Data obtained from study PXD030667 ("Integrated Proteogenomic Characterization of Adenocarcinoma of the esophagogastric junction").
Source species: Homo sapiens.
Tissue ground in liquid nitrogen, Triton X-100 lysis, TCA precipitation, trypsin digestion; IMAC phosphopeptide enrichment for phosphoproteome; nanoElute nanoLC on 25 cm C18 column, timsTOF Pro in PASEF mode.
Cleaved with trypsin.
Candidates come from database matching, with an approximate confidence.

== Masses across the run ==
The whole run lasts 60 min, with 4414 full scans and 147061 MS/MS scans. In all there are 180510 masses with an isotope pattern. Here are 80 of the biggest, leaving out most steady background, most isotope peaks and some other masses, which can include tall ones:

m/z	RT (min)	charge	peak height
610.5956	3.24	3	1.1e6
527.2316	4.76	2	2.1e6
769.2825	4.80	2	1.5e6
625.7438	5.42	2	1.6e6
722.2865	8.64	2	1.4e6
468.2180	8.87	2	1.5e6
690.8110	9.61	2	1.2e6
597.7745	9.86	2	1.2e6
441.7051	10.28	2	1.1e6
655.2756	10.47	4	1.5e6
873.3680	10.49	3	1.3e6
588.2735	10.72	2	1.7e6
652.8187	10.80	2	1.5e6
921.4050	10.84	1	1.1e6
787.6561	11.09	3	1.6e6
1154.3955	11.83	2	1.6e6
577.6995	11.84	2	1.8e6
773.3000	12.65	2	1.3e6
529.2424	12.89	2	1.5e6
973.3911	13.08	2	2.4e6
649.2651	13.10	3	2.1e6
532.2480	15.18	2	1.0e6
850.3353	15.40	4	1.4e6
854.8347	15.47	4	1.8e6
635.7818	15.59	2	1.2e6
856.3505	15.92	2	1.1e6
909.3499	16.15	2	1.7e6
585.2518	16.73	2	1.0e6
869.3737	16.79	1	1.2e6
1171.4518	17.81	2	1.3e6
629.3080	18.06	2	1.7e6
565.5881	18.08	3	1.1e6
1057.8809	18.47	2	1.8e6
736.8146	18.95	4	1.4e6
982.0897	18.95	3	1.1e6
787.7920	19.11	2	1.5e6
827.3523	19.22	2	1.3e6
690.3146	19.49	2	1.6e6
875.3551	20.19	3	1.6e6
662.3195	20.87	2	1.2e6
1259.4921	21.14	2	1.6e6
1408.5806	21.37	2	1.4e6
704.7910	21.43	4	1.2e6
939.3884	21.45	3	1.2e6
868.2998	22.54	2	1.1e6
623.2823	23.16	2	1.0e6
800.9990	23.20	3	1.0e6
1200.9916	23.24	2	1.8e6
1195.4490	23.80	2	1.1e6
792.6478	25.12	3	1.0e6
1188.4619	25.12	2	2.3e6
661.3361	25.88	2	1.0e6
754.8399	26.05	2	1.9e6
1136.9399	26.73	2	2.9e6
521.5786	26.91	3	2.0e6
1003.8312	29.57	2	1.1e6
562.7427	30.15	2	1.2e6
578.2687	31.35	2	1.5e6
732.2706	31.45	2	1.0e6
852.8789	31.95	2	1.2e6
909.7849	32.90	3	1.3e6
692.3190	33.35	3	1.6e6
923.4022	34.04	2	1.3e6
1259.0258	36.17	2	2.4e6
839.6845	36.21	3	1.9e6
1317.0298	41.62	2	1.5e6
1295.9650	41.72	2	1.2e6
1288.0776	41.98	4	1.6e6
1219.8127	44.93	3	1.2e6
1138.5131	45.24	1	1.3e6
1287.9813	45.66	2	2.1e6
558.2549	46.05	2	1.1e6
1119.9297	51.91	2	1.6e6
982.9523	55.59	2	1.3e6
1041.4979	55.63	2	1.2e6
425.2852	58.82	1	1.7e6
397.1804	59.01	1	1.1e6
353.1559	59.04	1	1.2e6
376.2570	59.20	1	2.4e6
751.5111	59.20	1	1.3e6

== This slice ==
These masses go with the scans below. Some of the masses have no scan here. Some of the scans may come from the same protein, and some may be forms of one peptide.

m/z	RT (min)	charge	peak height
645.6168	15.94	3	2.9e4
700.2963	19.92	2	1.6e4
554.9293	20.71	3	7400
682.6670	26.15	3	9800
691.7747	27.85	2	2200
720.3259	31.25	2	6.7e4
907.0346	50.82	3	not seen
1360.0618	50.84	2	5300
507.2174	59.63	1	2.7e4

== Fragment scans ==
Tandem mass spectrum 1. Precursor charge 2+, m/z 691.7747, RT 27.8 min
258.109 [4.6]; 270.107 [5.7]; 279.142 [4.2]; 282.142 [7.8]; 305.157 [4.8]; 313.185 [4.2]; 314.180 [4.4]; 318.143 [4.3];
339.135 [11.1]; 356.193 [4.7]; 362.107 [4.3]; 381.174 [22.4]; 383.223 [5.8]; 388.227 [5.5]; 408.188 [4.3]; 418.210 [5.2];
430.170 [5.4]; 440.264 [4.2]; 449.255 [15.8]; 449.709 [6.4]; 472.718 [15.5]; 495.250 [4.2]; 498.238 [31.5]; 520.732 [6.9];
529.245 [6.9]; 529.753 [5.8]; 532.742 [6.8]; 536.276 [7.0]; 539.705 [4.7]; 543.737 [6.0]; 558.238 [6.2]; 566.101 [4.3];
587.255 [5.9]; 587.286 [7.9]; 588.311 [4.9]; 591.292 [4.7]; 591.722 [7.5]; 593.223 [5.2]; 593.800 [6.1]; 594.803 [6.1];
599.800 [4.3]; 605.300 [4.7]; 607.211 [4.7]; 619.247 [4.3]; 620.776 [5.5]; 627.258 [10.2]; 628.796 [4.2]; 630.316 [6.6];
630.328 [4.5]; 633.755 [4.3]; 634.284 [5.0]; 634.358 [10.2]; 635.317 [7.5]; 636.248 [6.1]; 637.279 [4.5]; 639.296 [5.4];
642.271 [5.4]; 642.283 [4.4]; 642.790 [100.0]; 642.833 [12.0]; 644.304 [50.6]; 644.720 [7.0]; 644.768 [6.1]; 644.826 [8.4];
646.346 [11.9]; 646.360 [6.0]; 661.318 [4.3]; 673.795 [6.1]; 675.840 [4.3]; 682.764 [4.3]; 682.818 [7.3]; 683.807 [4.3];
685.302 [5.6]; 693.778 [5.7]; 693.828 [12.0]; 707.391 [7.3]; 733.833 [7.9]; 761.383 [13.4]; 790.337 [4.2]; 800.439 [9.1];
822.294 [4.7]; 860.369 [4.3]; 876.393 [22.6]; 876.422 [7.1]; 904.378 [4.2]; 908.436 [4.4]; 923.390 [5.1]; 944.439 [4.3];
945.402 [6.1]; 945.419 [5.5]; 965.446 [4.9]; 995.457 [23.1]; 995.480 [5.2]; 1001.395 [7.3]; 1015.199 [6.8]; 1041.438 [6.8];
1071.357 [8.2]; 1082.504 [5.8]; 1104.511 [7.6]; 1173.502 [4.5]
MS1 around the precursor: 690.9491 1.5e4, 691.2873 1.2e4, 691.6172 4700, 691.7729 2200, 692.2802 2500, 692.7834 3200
Candidate sequences:
#1 (-17.03)-QES(+79.97)VDDLDRDK [90%]
Source protein: Microtubule-associated serine/threonine-protein kinase 4 (MAST4, O15021)
Fragment assignments: 646.346 y5, 761.383 y6, 876.393 y7, 627.258 y10-H2O++, 642.790 prec-H3PO4++, 682.764 prec-H2O++

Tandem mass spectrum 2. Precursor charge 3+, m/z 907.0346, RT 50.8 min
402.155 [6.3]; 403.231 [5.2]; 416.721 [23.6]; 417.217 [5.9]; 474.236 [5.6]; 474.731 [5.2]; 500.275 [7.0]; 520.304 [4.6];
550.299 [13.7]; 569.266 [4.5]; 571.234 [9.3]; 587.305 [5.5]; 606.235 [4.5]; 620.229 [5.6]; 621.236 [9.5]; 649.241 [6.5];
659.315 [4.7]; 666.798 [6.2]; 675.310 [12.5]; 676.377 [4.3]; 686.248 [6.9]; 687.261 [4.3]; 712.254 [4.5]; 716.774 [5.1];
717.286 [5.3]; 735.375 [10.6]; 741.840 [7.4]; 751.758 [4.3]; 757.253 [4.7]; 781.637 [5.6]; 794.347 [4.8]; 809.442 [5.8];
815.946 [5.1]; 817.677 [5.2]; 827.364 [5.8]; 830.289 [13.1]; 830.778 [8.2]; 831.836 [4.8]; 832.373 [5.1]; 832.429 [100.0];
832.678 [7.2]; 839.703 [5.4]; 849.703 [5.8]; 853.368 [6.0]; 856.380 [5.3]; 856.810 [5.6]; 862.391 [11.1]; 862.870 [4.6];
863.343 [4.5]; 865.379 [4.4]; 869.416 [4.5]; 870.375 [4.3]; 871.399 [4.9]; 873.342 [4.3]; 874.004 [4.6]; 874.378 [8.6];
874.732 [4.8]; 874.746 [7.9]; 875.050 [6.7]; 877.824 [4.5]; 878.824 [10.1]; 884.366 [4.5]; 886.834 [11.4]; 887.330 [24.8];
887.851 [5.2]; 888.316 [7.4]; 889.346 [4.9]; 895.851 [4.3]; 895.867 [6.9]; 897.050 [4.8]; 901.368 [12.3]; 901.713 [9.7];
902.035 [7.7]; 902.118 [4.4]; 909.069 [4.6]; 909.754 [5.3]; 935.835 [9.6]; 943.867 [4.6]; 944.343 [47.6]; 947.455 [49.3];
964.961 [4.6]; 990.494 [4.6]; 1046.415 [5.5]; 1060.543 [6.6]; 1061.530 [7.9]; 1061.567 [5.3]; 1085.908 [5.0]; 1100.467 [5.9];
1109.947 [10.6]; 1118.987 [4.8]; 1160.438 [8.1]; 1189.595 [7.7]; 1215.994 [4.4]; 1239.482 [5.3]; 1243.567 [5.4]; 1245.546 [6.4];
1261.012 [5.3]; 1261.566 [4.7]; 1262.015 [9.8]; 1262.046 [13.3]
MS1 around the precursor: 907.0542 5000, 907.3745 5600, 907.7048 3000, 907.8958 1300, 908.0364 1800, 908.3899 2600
Candidate sequences:
#1 AQDSVGRS(+79.97)DNEMC(+57.02)ELDPGQFIDR [70%]
#2 AQDS(+79.97)VGRSDNEMC(+57.02)ELDPGQFIDR [25%]
The site of the modification is ambiguous.
Source protein: Prospero homeobox protein 1 (PROX1, Q92786)
Fragment assignments, assuming the first: 403.231 y3, 550.299 y4, 735.375 y6, 832.429 y7, 416.721 y7++, 947.455 y8, 474.236 y8++, 1060.543 y9, 1189.595 y10, 675.310 y11++, 862.391 y14++, 1109.947 y18++, 402.155 b4, 1239.482 b11, 620.229 b11++, 830.289 b14++, 886.834 b15++, 944.343 b16++, 666.798 y11-NH3++, 853.368 y14-H2O++, 863.343 b8-H2O, 716.774 b13-H3PO4++, 757.253 b13-NH3++, 877.824 b15-H2O++, 935.835 b16-NH3++, 943.867 b17-H3PO4++, 874.378 prec-H3PO4+++, 901.368 prec-NH3+++

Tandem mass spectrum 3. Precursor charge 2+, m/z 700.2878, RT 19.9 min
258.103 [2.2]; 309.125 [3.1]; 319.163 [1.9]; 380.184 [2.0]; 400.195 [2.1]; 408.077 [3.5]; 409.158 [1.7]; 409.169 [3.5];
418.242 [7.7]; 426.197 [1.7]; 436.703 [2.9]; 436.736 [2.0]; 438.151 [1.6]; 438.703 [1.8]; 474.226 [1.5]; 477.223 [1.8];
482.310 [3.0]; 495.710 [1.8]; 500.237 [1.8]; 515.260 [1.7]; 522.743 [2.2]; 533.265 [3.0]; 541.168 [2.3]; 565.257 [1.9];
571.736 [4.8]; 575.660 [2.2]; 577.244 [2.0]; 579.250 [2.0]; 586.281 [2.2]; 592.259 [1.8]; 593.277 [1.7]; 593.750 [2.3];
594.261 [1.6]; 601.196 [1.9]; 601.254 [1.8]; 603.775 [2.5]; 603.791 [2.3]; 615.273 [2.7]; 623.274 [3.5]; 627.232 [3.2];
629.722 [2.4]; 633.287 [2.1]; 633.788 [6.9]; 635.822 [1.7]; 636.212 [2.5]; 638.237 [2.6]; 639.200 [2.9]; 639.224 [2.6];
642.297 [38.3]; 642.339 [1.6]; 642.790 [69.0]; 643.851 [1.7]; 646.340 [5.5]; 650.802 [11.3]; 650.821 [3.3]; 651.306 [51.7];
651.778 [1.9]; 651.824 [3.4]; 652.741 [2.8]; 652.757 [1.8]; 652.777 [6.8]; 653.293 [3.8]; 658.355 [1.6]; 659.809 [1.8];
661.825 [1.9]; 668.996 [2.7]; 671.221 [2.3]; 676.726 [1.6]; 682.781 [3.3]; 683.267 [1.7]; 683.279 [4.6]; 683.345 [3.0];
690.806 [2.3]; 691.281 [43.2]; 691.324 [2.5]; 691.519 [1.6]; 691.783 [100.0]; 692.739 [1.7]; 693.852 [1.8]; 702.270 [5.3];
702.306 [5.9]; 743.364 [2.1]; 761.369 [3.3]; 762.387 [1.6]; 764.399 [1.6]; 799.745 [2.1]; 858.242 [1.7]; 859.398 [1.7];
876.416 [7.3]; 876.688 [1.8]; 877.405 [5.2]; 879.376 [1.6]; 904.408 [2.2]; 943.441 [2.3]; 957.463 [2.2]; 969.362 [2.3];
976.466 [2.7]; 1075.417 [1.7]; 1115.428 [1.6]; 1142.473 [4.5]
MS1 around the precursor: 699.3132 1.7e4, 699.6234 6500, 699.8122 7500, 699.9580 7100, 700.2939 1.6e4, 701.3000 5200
Candidate sequences:
#1 QES(+79.97)VDDLDRDK [99%]
Source protein: Microtubule-associated serine/threonine-protein kinase 4 (MAST4, O15021)
Fragment assignments: 418.242 y3, 533.265 y4, 646.340 y5, 761.369 y6, 876.416 y7, 438.703 y7++, 1142.473 y9, 571.736 y9++, 258.103 b2, 639.200 b5, 627.232 b10++, 515.260 y4-H2O, 743.364 y6-H2O, 957.463 y8-H2O, 522.743 y9-H3PO4++, 408.077 b3-NH3, 426.197 b4-H3PO4, 651.306 prec-H3PO4++, 691.281 prec-H2O++, 691.783 prec-NH3++

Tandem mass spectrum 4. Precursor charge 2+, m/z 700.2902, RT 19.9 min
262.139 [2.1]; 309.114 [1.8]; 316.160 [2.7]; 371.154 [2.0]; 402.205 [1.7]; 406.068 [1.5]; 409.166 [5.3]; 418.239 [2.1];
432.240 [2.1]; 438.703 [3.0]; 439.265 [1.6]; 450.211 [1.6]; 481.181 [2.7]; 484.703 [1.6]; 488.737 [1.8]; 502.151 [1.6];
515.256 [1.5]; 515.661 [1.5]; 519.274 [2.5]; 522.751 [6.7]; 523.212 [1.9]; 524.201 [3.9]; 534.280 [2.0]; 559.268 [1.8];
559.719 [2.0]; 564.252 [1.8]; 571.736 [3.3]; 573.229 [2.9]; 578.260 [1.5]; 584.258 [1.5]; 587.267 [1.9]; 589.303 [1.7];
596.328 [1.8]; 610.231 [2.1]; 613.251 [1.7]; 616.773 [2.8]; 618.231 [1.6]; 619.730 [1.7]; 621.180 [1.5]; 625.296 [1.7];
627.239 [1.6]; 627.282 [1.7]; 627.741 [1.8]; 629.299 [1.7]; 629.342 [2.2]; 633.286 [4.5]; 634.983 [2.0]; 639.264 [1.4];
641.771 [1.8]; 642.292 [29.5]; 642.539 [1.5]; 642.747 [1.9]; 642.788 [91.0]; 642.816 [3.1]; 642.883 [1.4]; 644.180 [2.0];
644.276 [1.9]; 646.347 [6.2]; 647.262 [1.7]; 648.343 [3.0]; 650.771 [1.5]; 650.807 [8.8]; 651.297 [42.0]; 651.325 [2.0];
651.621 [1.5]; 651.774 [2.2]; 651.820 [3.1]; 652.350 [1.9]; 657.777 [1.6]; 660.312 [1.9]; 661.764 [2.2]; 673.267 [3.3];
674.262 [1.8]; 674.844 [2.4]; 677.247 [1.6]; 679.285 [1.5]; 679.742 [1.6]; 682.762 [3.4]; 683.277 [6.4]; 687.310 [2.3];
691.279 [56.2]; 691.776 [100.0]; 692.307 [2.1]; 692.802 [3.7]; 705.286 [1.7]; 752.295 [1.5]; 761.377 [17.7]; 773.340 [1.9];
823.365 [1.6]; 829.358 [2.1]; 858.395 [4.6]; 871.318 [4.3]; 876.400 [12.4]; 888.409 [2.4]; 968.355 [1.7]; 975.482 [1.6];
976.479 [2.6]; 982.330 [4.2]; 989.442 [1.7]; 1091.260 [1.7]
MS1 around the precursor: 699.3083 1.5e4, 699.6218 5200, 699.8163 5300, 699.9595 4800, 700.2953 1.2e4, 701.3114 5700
Same precursor as scan 3 and at about the same time. The peaks in common include that scan's b10++, y3, y5, y6, y7, y7++ and y9++.
Candidate sequences:
#1 QES(+79.97)VDDLDRDK [99%]
Source protein: Microtubule-associated serine/threonine-protein kinase 4 (MAST4, O15021)
Fragment assignments: 262.139 y2, 418.239 y3, 646.347 y5, 761.377 y6, 876.400 y7, 438.703 y7++, 975.482 y8, 571.736 y9++, 982.330 b8, 627.239 b10++, 515.256 y4-H2O, 858.395 y7-H2O, 522.751 y9-H3PO4++, 587.267 y10-H3PO4++, 627.741 y10-NH3++, 621.180 b5-H2O, 618.231 b10-H2O++, 651.297 prec-H3PO4++, 691.279 prec-H2O++, 691.776 prec-NH3++

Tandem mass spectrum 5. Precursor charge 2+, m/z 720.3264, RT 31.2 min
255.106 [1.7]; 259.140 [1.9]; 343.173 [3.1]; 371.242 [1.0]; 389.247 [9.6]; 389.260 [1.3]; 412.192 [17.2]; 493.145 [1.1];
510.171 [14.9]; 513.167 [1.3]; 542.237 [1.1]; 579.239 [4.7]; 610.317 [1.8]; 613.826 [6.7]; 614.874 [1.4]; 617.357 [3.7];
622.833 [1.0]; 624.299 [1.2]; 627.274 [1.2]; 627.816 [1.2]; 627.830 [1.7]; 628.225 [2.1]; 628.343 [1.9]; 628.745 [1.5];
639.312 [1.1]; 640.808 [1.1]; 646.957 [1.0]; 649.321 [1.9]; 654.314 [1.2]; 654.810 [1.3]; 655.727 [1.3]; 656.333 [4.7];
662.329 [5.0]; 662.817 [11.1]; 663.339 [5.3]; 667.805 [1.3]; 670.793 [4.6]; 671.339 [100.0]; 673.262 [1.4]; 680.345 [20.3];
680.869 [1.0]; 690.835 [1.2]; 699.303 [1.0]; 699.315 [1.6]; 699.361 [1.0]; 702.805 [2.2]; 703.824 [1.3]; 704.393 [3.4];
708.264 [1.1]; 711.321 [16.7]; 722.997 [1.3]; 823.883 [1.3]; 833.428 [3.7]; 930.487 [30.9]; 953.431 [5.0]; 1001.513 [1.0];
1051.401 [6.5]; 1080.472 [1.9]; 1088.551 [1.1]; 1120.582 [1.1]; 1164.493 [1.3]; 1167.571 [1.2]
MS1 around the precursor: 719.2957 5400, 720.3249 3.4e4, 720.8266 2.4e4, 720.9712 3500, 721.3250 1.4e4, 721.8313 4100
Candidate sequences:
#1 DRAS(+79.97)PESLDLTR [99%]
Source protein: Prospero homeobox protein 1 (PROX1, Q92786)
Fragment assignments: 389.247 y3, 617.357 y5, 704.393 y6, 833.428 y7, 930.487 y8, 662.817 y11++, 343.173 b3, 510.171 b4, 1051.401 b9, 1164.493 b10, 259.140 y2-NH3, 371.242 y3-H2O, 1080.472 y9-NH3, 613.826 y11-H3PO4++, 654.314 y11-NH3++, 255.106 b2-NH3, 412.192 b4-H3PO4, 493.145 b4-NH3, 953.431 b9-H3PO4, 1167.571 b11-H3PO4, 671.339 prec-H3PO4++, 711.321 prec-H2O++, 654.810 y11-NH3++ isotope

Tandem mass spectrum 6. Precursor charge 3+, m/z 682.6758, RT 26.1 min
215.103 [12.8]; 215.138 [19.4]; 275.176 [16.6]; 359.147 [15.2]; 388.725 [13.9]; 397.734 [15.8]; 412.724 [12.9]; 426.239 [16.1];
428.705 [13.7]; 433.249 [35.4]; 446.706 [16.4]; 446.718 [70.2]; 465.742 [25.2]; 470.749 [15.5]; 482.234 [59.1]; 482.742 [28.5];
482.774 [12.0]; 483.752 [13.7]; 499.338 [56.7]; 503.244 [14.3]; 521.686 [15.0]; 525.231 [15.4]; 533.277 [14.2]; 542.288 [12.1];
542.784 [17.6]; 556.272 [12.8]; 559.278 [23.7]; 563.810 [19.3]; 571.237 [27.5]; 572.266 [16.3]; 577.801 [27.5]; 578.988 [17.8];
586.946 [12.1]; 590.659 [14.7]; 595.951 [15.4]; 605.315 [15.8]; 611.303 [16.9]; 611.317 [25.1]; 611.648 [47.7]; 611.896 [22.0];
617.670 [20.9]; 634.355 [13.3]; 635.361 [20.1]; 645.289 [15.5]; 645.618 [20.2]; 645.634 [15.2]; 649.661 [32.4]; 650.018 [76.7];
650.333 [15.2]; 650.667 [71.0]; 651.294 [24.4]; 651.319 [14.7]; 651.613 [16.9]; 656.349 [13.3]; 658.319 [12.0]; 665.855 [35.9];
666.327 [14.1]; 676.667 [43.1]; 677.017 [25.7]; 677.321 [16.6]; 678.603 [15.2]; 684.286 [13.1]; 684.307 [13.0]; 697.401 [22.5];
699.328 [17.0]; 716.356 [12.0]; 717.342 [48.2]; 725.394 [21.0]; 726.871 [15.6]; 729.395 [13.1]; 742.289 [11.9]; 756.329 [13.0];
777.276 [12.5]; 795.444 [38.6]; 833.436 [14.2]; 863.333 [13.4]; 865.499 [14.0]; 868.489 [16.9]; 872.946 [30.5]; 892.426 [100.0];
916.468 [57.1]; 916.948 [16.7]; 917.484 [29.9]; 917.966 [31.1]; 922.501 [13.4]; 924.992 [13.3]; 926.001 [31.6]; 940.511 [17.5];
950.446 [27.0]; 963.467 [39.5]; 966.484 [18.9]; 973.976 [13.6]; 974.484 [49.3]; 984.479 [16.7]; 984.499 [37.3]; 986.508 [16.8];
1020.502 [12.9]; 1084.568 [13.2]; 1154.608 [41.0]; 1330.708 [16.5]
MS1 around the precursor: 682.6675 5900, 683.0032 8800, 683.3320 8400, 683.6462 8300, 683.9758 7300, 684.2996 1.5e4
Candidate sequences:
#1 VDSGTEKPGLVAPES(+79.97)PVRK [99%]
Source protein: Microtubule-associated serine/threonine-protein kinase 4 (MAST4, O15021)
Fragment assignments: 499.338 y4, 666.327 y5, 892.426 y7, 446.718 y7++, 963.467 y8, 482.234 y8++, 729.395 y13++, 872.946 y16++, 916.468 y17++, 611.317 y17+++, 973.976 y18++, 649.661 y18+++, 215.103 b2, 717.342 b7, 984.499 b10, 542.288 b11++, 1154.608 b12, 577.801 b12++, 950.446 b18++, 697.401 y6-H3PO4, 397.734 y7-H3PO4++, 865.499 y8-H3PO4, 433.249 y8-H3PO4++, 482.774 y9-H3PO4++, 656.349 y12-H2O++, 795.444 y15-H3PO4++, 924.992 y18-H3PO4++, 571.237 b6-H2O, 699.328 b7-H2O, 966.484 b10-H2O, 483.752 b10-H2O++, 533.277 b11-H2O++, 650.018 prec-H3PO4+++, 676.667 prec-H2O+++, 677.017 prec-NH3+++, 611.648 y17+++ isotope

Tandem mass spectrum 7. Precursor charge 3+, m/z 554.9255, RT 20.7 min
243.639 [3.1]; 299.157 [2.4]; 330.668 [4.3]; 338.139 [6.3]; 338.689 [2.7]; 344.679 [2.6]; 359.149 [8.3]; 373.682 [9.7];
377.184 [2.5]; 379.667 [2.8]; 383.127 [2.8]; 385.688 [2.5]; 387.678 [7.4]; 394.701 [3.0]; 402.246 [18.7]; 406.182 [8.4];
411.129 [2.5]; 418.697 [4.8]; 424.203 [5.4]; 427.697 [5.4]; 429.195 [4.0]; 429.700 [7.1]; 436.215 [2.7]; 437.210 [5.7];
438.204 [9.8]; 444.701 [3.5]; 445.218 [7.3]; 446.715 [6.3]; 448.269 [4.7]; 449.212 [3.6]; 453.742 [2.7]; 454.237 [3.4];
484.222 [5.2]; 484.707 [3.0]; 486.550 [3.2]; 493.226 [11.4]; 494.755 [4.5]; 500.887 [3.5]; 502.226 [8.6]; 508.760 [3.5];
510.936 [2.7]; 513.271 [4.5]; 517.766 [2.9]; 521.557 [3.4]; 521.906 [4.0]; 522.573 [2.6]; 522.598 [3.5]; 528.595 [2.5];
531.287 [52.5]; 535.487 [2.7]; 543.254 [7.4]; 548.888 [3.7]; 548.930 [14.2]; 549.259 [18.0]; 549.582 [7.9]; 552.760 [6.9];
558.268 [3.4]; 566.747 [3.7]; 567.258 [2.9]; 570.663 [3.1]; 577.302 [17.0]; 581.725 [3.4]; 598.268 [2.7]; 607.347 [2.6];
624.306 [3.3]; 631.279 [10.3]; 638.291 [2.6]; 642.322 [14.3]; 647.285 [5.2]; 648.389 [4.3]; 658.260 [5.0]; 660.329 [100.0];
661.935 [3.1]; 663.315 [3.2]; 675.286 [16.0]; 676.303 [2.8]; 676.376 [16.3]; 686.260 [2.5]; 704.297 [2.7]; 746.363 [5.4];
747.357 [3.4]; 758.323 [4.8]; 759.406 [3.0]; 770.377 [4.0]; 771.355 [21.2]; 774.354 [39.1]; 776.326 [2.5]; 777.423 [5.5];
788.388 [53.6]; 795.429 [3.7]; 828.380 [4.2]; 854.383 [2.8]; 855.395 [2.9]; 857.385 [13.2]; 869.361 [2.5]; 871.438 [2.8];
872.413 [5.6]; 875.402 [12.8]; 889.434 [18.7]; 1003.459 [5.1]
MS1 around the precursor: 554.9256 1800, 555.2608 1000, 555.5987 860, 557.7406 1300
Candidate sequences:
#1 KHS(+79.97)LEVTQEEVQR [99%]
Source protein: Microtubule-associated serine/threonine-protein kinase 4 (MAST4, O15021)
Fragment assignments: 402.246 y3, 531.287 y4, 660.329 y5, 330.668 y5++, 788.388 y6, 394.701 y6++, 889.434 y7, 445.218 y7++, 494.755 y8++, 675.286 b5, 774.354 b6, 387.678 b6++, 875.402 b7, 438.204 b7++, 1003.459 b8, 566.747 b9++, 631.279 b10++, 513.271 y4-H2O, 642.322 y5-H2O, 770.377 y6-H2O, 771.355 y6-NH3, 385.688 y6-H2O++, 872.413 y7-NH3, 436.215 y7-H2O++, 448.269 b4-H3PO4, 577.302 b5-H3PO4, 658.260 b5-NH3, 676.376 b6-H3PO4, 338.689 b6-H3PO4++, 777.423 b7-H3PO4, 857.385 b7-H2O, 429.195 b7-H2O++, 493.226 b8-H2O++, 517.766 b9-H3PO4++, 647.285 a5, 746.363 a6, 548.930 prec-H2O+++, 549.259 prec-NH3+++

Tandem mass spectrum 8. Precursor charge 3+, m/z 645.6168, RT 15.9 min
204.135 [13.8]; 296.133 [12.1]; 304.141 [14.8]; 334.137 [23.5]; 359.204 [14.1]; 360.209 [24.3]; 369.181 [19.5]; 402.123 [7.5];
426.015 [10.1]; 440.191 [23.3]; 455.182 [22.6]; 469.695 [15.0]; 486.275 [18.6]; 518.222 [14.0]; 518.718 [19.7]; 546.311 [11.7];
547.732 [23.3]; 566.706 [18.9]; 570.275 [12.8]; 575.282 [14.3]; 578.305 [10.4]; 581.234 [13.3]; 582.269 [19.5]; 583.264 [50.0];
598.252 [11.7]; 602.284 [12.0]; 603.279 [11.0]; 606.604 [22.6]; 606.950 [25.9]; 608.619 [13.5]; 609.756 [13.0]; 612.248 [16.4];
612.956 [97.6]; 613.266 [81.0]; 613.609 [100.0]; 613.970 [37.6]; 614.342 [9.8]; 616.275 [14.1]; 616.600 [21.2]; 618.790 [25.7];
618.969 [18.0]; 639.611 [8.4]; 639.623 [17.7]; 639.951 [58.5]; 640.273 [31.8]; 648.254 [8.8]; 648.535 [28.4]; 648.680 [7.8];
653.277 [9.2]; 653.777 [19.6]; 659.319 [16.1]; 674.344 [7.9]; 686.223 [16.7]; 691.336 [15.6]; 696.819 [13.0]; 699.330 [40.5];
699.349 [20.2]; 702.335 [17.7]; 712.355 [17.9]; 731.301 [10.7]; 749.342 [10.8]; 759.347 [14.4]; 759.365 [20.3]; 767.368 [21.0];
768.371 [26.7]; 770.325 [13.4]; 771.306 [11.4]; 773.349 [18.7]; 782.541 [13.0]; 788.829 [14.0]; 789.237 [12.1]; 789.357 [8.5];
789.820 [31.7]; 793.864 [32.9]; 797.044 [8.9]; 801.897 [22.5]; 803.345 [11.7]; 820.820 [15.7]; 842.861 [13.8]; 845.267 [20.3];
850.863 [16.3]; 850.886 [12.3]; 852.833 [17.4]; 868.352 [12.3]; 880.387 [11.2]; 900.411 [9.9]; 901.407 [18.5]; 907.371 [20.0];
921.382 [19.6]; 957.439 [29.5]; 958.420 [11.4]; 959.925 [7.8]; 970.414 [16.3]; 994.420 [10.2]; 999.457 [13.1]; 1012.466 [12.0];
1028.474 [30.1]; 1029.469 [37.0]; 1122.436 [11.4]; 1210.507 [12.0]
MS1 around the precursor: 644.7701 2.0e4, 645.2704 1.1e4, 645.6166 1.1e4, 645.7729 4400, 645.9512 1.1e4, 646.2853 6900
Candidate sequences:
#1 PHS(+79.97)PLSAHAGNSPQDSPR [99%]
Source protein: Microtubule-associated serine/threonine-protein kinase 4 (MAST4, O15021)
Fragment assignments: 359.204 y3, 602.284 y5, 699.349 y6, 900.411 y8, 957.439 y9, 1028.474 y10, 583.264 y11++, 618.790 y12++, 767.368 y15++, 850.863 y16++, 613.266 y17+++, 402.123 b3, 612.248 b5, 770.325 b7, 907.371 b8, 518.222 b10++, 788.829 b15++, 768.371 y7-H2O, 801.897 y16-H3PO4++, 304.141 b3-H3PO4, 609.756 b12-H2O++, 612.956 prec-H3PO4+++, 639.623 prec-H2O+++, 639.951 prec-NH3+++, 296.133 SAH internal, 1029.469 y10 isotope

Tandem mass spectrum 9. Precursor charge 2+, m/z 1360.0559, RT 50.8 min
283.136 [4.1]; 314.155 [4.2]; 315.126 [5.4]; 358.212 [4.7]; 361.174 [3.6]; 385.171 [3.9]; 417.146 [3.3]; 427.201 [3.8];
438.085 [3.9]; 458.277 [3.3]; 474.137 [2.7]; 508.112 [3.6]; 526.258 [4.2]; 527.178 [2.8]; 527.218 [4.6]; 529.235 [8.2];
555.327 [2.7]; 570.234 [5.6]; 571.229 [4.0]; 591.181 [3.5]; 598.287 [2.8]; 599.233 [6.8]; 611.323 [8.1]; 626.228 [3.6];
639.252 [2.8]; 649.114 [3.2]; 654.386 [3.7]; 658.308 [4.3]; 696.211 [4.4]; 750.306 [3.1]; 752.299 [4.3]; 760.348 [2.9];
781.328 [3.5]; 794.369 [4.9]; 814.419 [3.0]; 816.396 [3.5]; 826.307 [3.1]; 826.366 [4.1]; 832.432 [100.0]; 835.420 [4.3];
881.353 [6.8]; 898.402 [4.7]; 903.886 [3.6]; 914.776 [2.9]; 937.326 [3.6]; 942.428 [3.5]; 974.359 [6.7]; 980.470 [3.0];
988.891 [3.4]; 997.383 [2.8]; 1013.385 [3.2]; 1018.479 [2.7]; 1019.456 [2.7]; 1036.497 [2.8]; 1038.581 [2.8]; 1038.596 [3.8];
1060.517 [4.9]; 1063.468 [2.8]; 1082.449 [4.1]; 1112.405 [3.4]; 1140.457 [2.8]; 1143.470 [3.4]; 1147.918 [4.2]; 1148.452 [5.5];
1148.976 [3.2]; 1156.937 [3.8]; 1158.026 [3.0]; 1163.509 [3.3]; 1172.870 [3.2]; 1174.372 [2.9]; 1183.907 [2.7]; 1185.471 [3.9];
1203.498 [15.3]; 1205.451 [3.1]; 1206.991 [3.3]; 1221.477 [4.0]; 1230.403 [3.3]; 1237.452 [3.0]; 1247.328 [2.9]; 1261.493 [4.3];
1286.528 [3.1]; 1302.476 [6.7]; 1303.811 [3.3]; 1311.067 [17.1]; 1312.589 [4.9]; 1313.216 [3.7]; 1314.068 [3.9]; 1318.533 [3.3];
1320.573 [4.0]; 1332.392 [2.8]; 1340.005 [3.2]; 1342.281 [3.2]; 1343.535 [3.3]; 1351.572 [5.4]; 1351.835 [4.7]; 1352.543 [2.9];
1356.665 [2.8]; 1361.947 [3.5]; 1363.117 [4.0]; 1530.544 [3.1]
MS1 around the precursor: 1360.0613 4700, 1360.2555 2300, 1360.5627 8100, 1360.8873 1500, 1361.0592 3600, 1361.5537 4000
Candidate sequences:
#1 AQDS(+79.97)VGRSDNEMC(+57.02)ELDPGQFIDR [30%]
#2 AQDSVGRS(+79.97)DNEMC(+57.02)ELDPGQFIDR [30%]
#3 other [40%]
The site of the modification is ambiguous.
Source protein: Prospero homeobox protein 1 (PROX1, Q92786), if the peptide is right
Fragment assignments, assuming the first: 832.432 y7, 315.126 b3, 881.353 b8, 1530.544 b13, 814.419 y7-H2O, 898.402 b9-H3PO4, 1221.477 b11-H2O, 1206.991 b21-NH3++, 1311.067 prec-H3PO4++, 1351.572 prec-NH3++

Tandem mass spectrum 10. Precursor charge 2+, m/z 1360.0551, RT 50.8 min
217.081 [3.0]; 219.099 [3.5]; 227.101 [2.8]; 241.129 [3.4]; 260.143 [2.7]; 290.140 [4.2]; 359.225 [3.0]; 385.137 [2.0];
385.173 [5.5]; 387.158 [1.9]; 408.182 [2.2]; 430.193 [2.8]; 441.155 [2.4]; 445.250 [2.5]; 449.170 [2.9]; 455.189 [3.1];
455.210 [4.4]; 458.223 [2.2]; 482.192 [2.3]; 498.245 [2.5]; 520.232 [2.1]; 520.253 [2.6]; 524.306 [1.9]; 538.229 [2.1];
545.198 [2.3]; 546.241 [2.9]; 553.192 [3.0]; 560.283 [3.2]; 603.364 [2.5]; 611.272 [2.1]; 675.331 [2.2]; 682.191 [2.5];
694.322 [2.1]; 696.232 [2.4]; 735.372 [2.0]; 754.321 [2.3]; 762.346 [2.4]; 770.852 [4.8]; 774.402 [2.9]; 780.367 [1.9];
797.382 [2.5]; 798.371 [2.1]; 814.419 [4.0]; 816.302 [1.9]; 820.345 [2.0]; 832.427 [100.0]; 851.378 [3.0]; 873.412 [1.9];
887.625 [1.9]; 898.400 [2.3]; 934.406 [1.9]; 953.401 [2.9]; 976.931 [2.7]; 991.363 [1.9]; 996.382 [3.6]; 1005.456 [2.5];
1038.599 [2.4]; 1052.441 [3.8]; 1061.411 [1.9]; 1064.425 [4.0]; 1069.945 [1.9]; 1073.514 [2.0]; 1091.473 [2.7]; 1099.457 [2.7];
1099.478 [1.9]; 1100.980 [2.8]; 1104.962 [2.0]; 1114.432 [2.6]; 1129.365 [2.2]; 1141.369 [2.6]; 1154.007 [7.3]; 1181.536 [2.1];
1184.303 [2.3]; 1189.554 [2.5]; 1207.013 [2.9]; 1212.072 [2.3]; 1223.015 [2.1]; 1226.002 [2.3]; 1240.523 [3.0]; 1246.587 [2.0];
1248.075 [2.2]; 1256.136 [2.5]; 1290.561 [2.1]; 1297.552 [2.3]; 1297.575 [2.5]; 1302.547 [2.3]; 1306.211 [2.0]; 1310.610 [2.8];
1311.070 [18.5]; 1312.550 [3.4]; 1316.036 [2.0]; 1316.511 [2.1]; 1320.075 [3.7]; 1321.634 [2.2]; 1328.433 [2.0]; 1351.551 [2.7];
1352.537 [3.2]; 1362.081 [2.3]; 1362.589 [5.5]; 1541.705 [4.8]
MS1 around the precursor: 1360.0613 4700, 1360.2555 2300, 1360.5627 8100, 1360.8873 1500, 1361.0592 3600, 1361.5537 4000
Candidate sequences:
#1 AQDS(+79.97)VGRSDNEMC(+57.02)ELDPGQFIDR [55%]
#2 AQDSVGRS(+79.97)DNEMC(+57.02)ELDPGQFIDR [35%]
The site of the modification is ambiguous.
Source protein: Prospero homeobox protein 1 (PROX1, Q92786)
Fragment assignments, assuming the first: 290.140 y2, 735.372 y6, 832.427 y7, 1189.554 y10, 1069.945 y18++, 996.382 b9, 814.419 y7-H2O, 1154.007 y20-H3PO4++, 1316.036 y22-NH3++, 898.400 b9-H3PO4, 1311.070 prec-H3PO4++, 1351.551 prec-NH3++, 455.210 ELDP internal

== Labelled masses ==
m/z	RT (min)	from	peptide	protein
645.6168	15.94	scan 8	PHS(+79.97)PLSAHAGNSPQDSPR	MAST4
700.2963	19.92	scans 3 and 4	QES(+79.97)VDDLDRDK	MAST4
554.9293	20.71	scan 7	KHS(+79.97)LEVTQEEVQR	MAST4
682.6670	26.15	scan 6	VDSGTEKPGLVAPES(+79.97)PVRK	MAST4
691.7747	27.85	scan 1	(-17.03)-QES(+79.97)VDDLDRDK	MAST4
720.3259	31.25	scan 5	DRAS(+79.97)PESLDLTR	PROX1
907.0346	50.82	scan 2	AQDSVGRS(+79.97)DNEMC(+57.02)ELDPGQFIDR (site uncertain)	PROX1
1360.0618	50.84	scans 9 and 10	AQDS(+79.97)VGRSDNEMC(+57.02)ELDPGQFIDR (site uncertain)	PROX1
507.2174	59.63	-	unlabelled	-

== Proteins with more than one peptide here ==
- Scans 1, 3, 4, 6, 7 and 8: 4 peptides of Microtubule-associated serine/threonine-protein kinase 4 (MAST4, O15021). These scans cover residues 246-263, 1465-1477, 1521-1531 and 1765-1783 of its 2623 residues.
- Scans 2, 5 and 10: 2 peptides of Prospero homeobox protein 1 (PROX1, Q92786). These scans cover residues 288-310 and 508-519 of its 737 residues. Scan 9 may belong here too.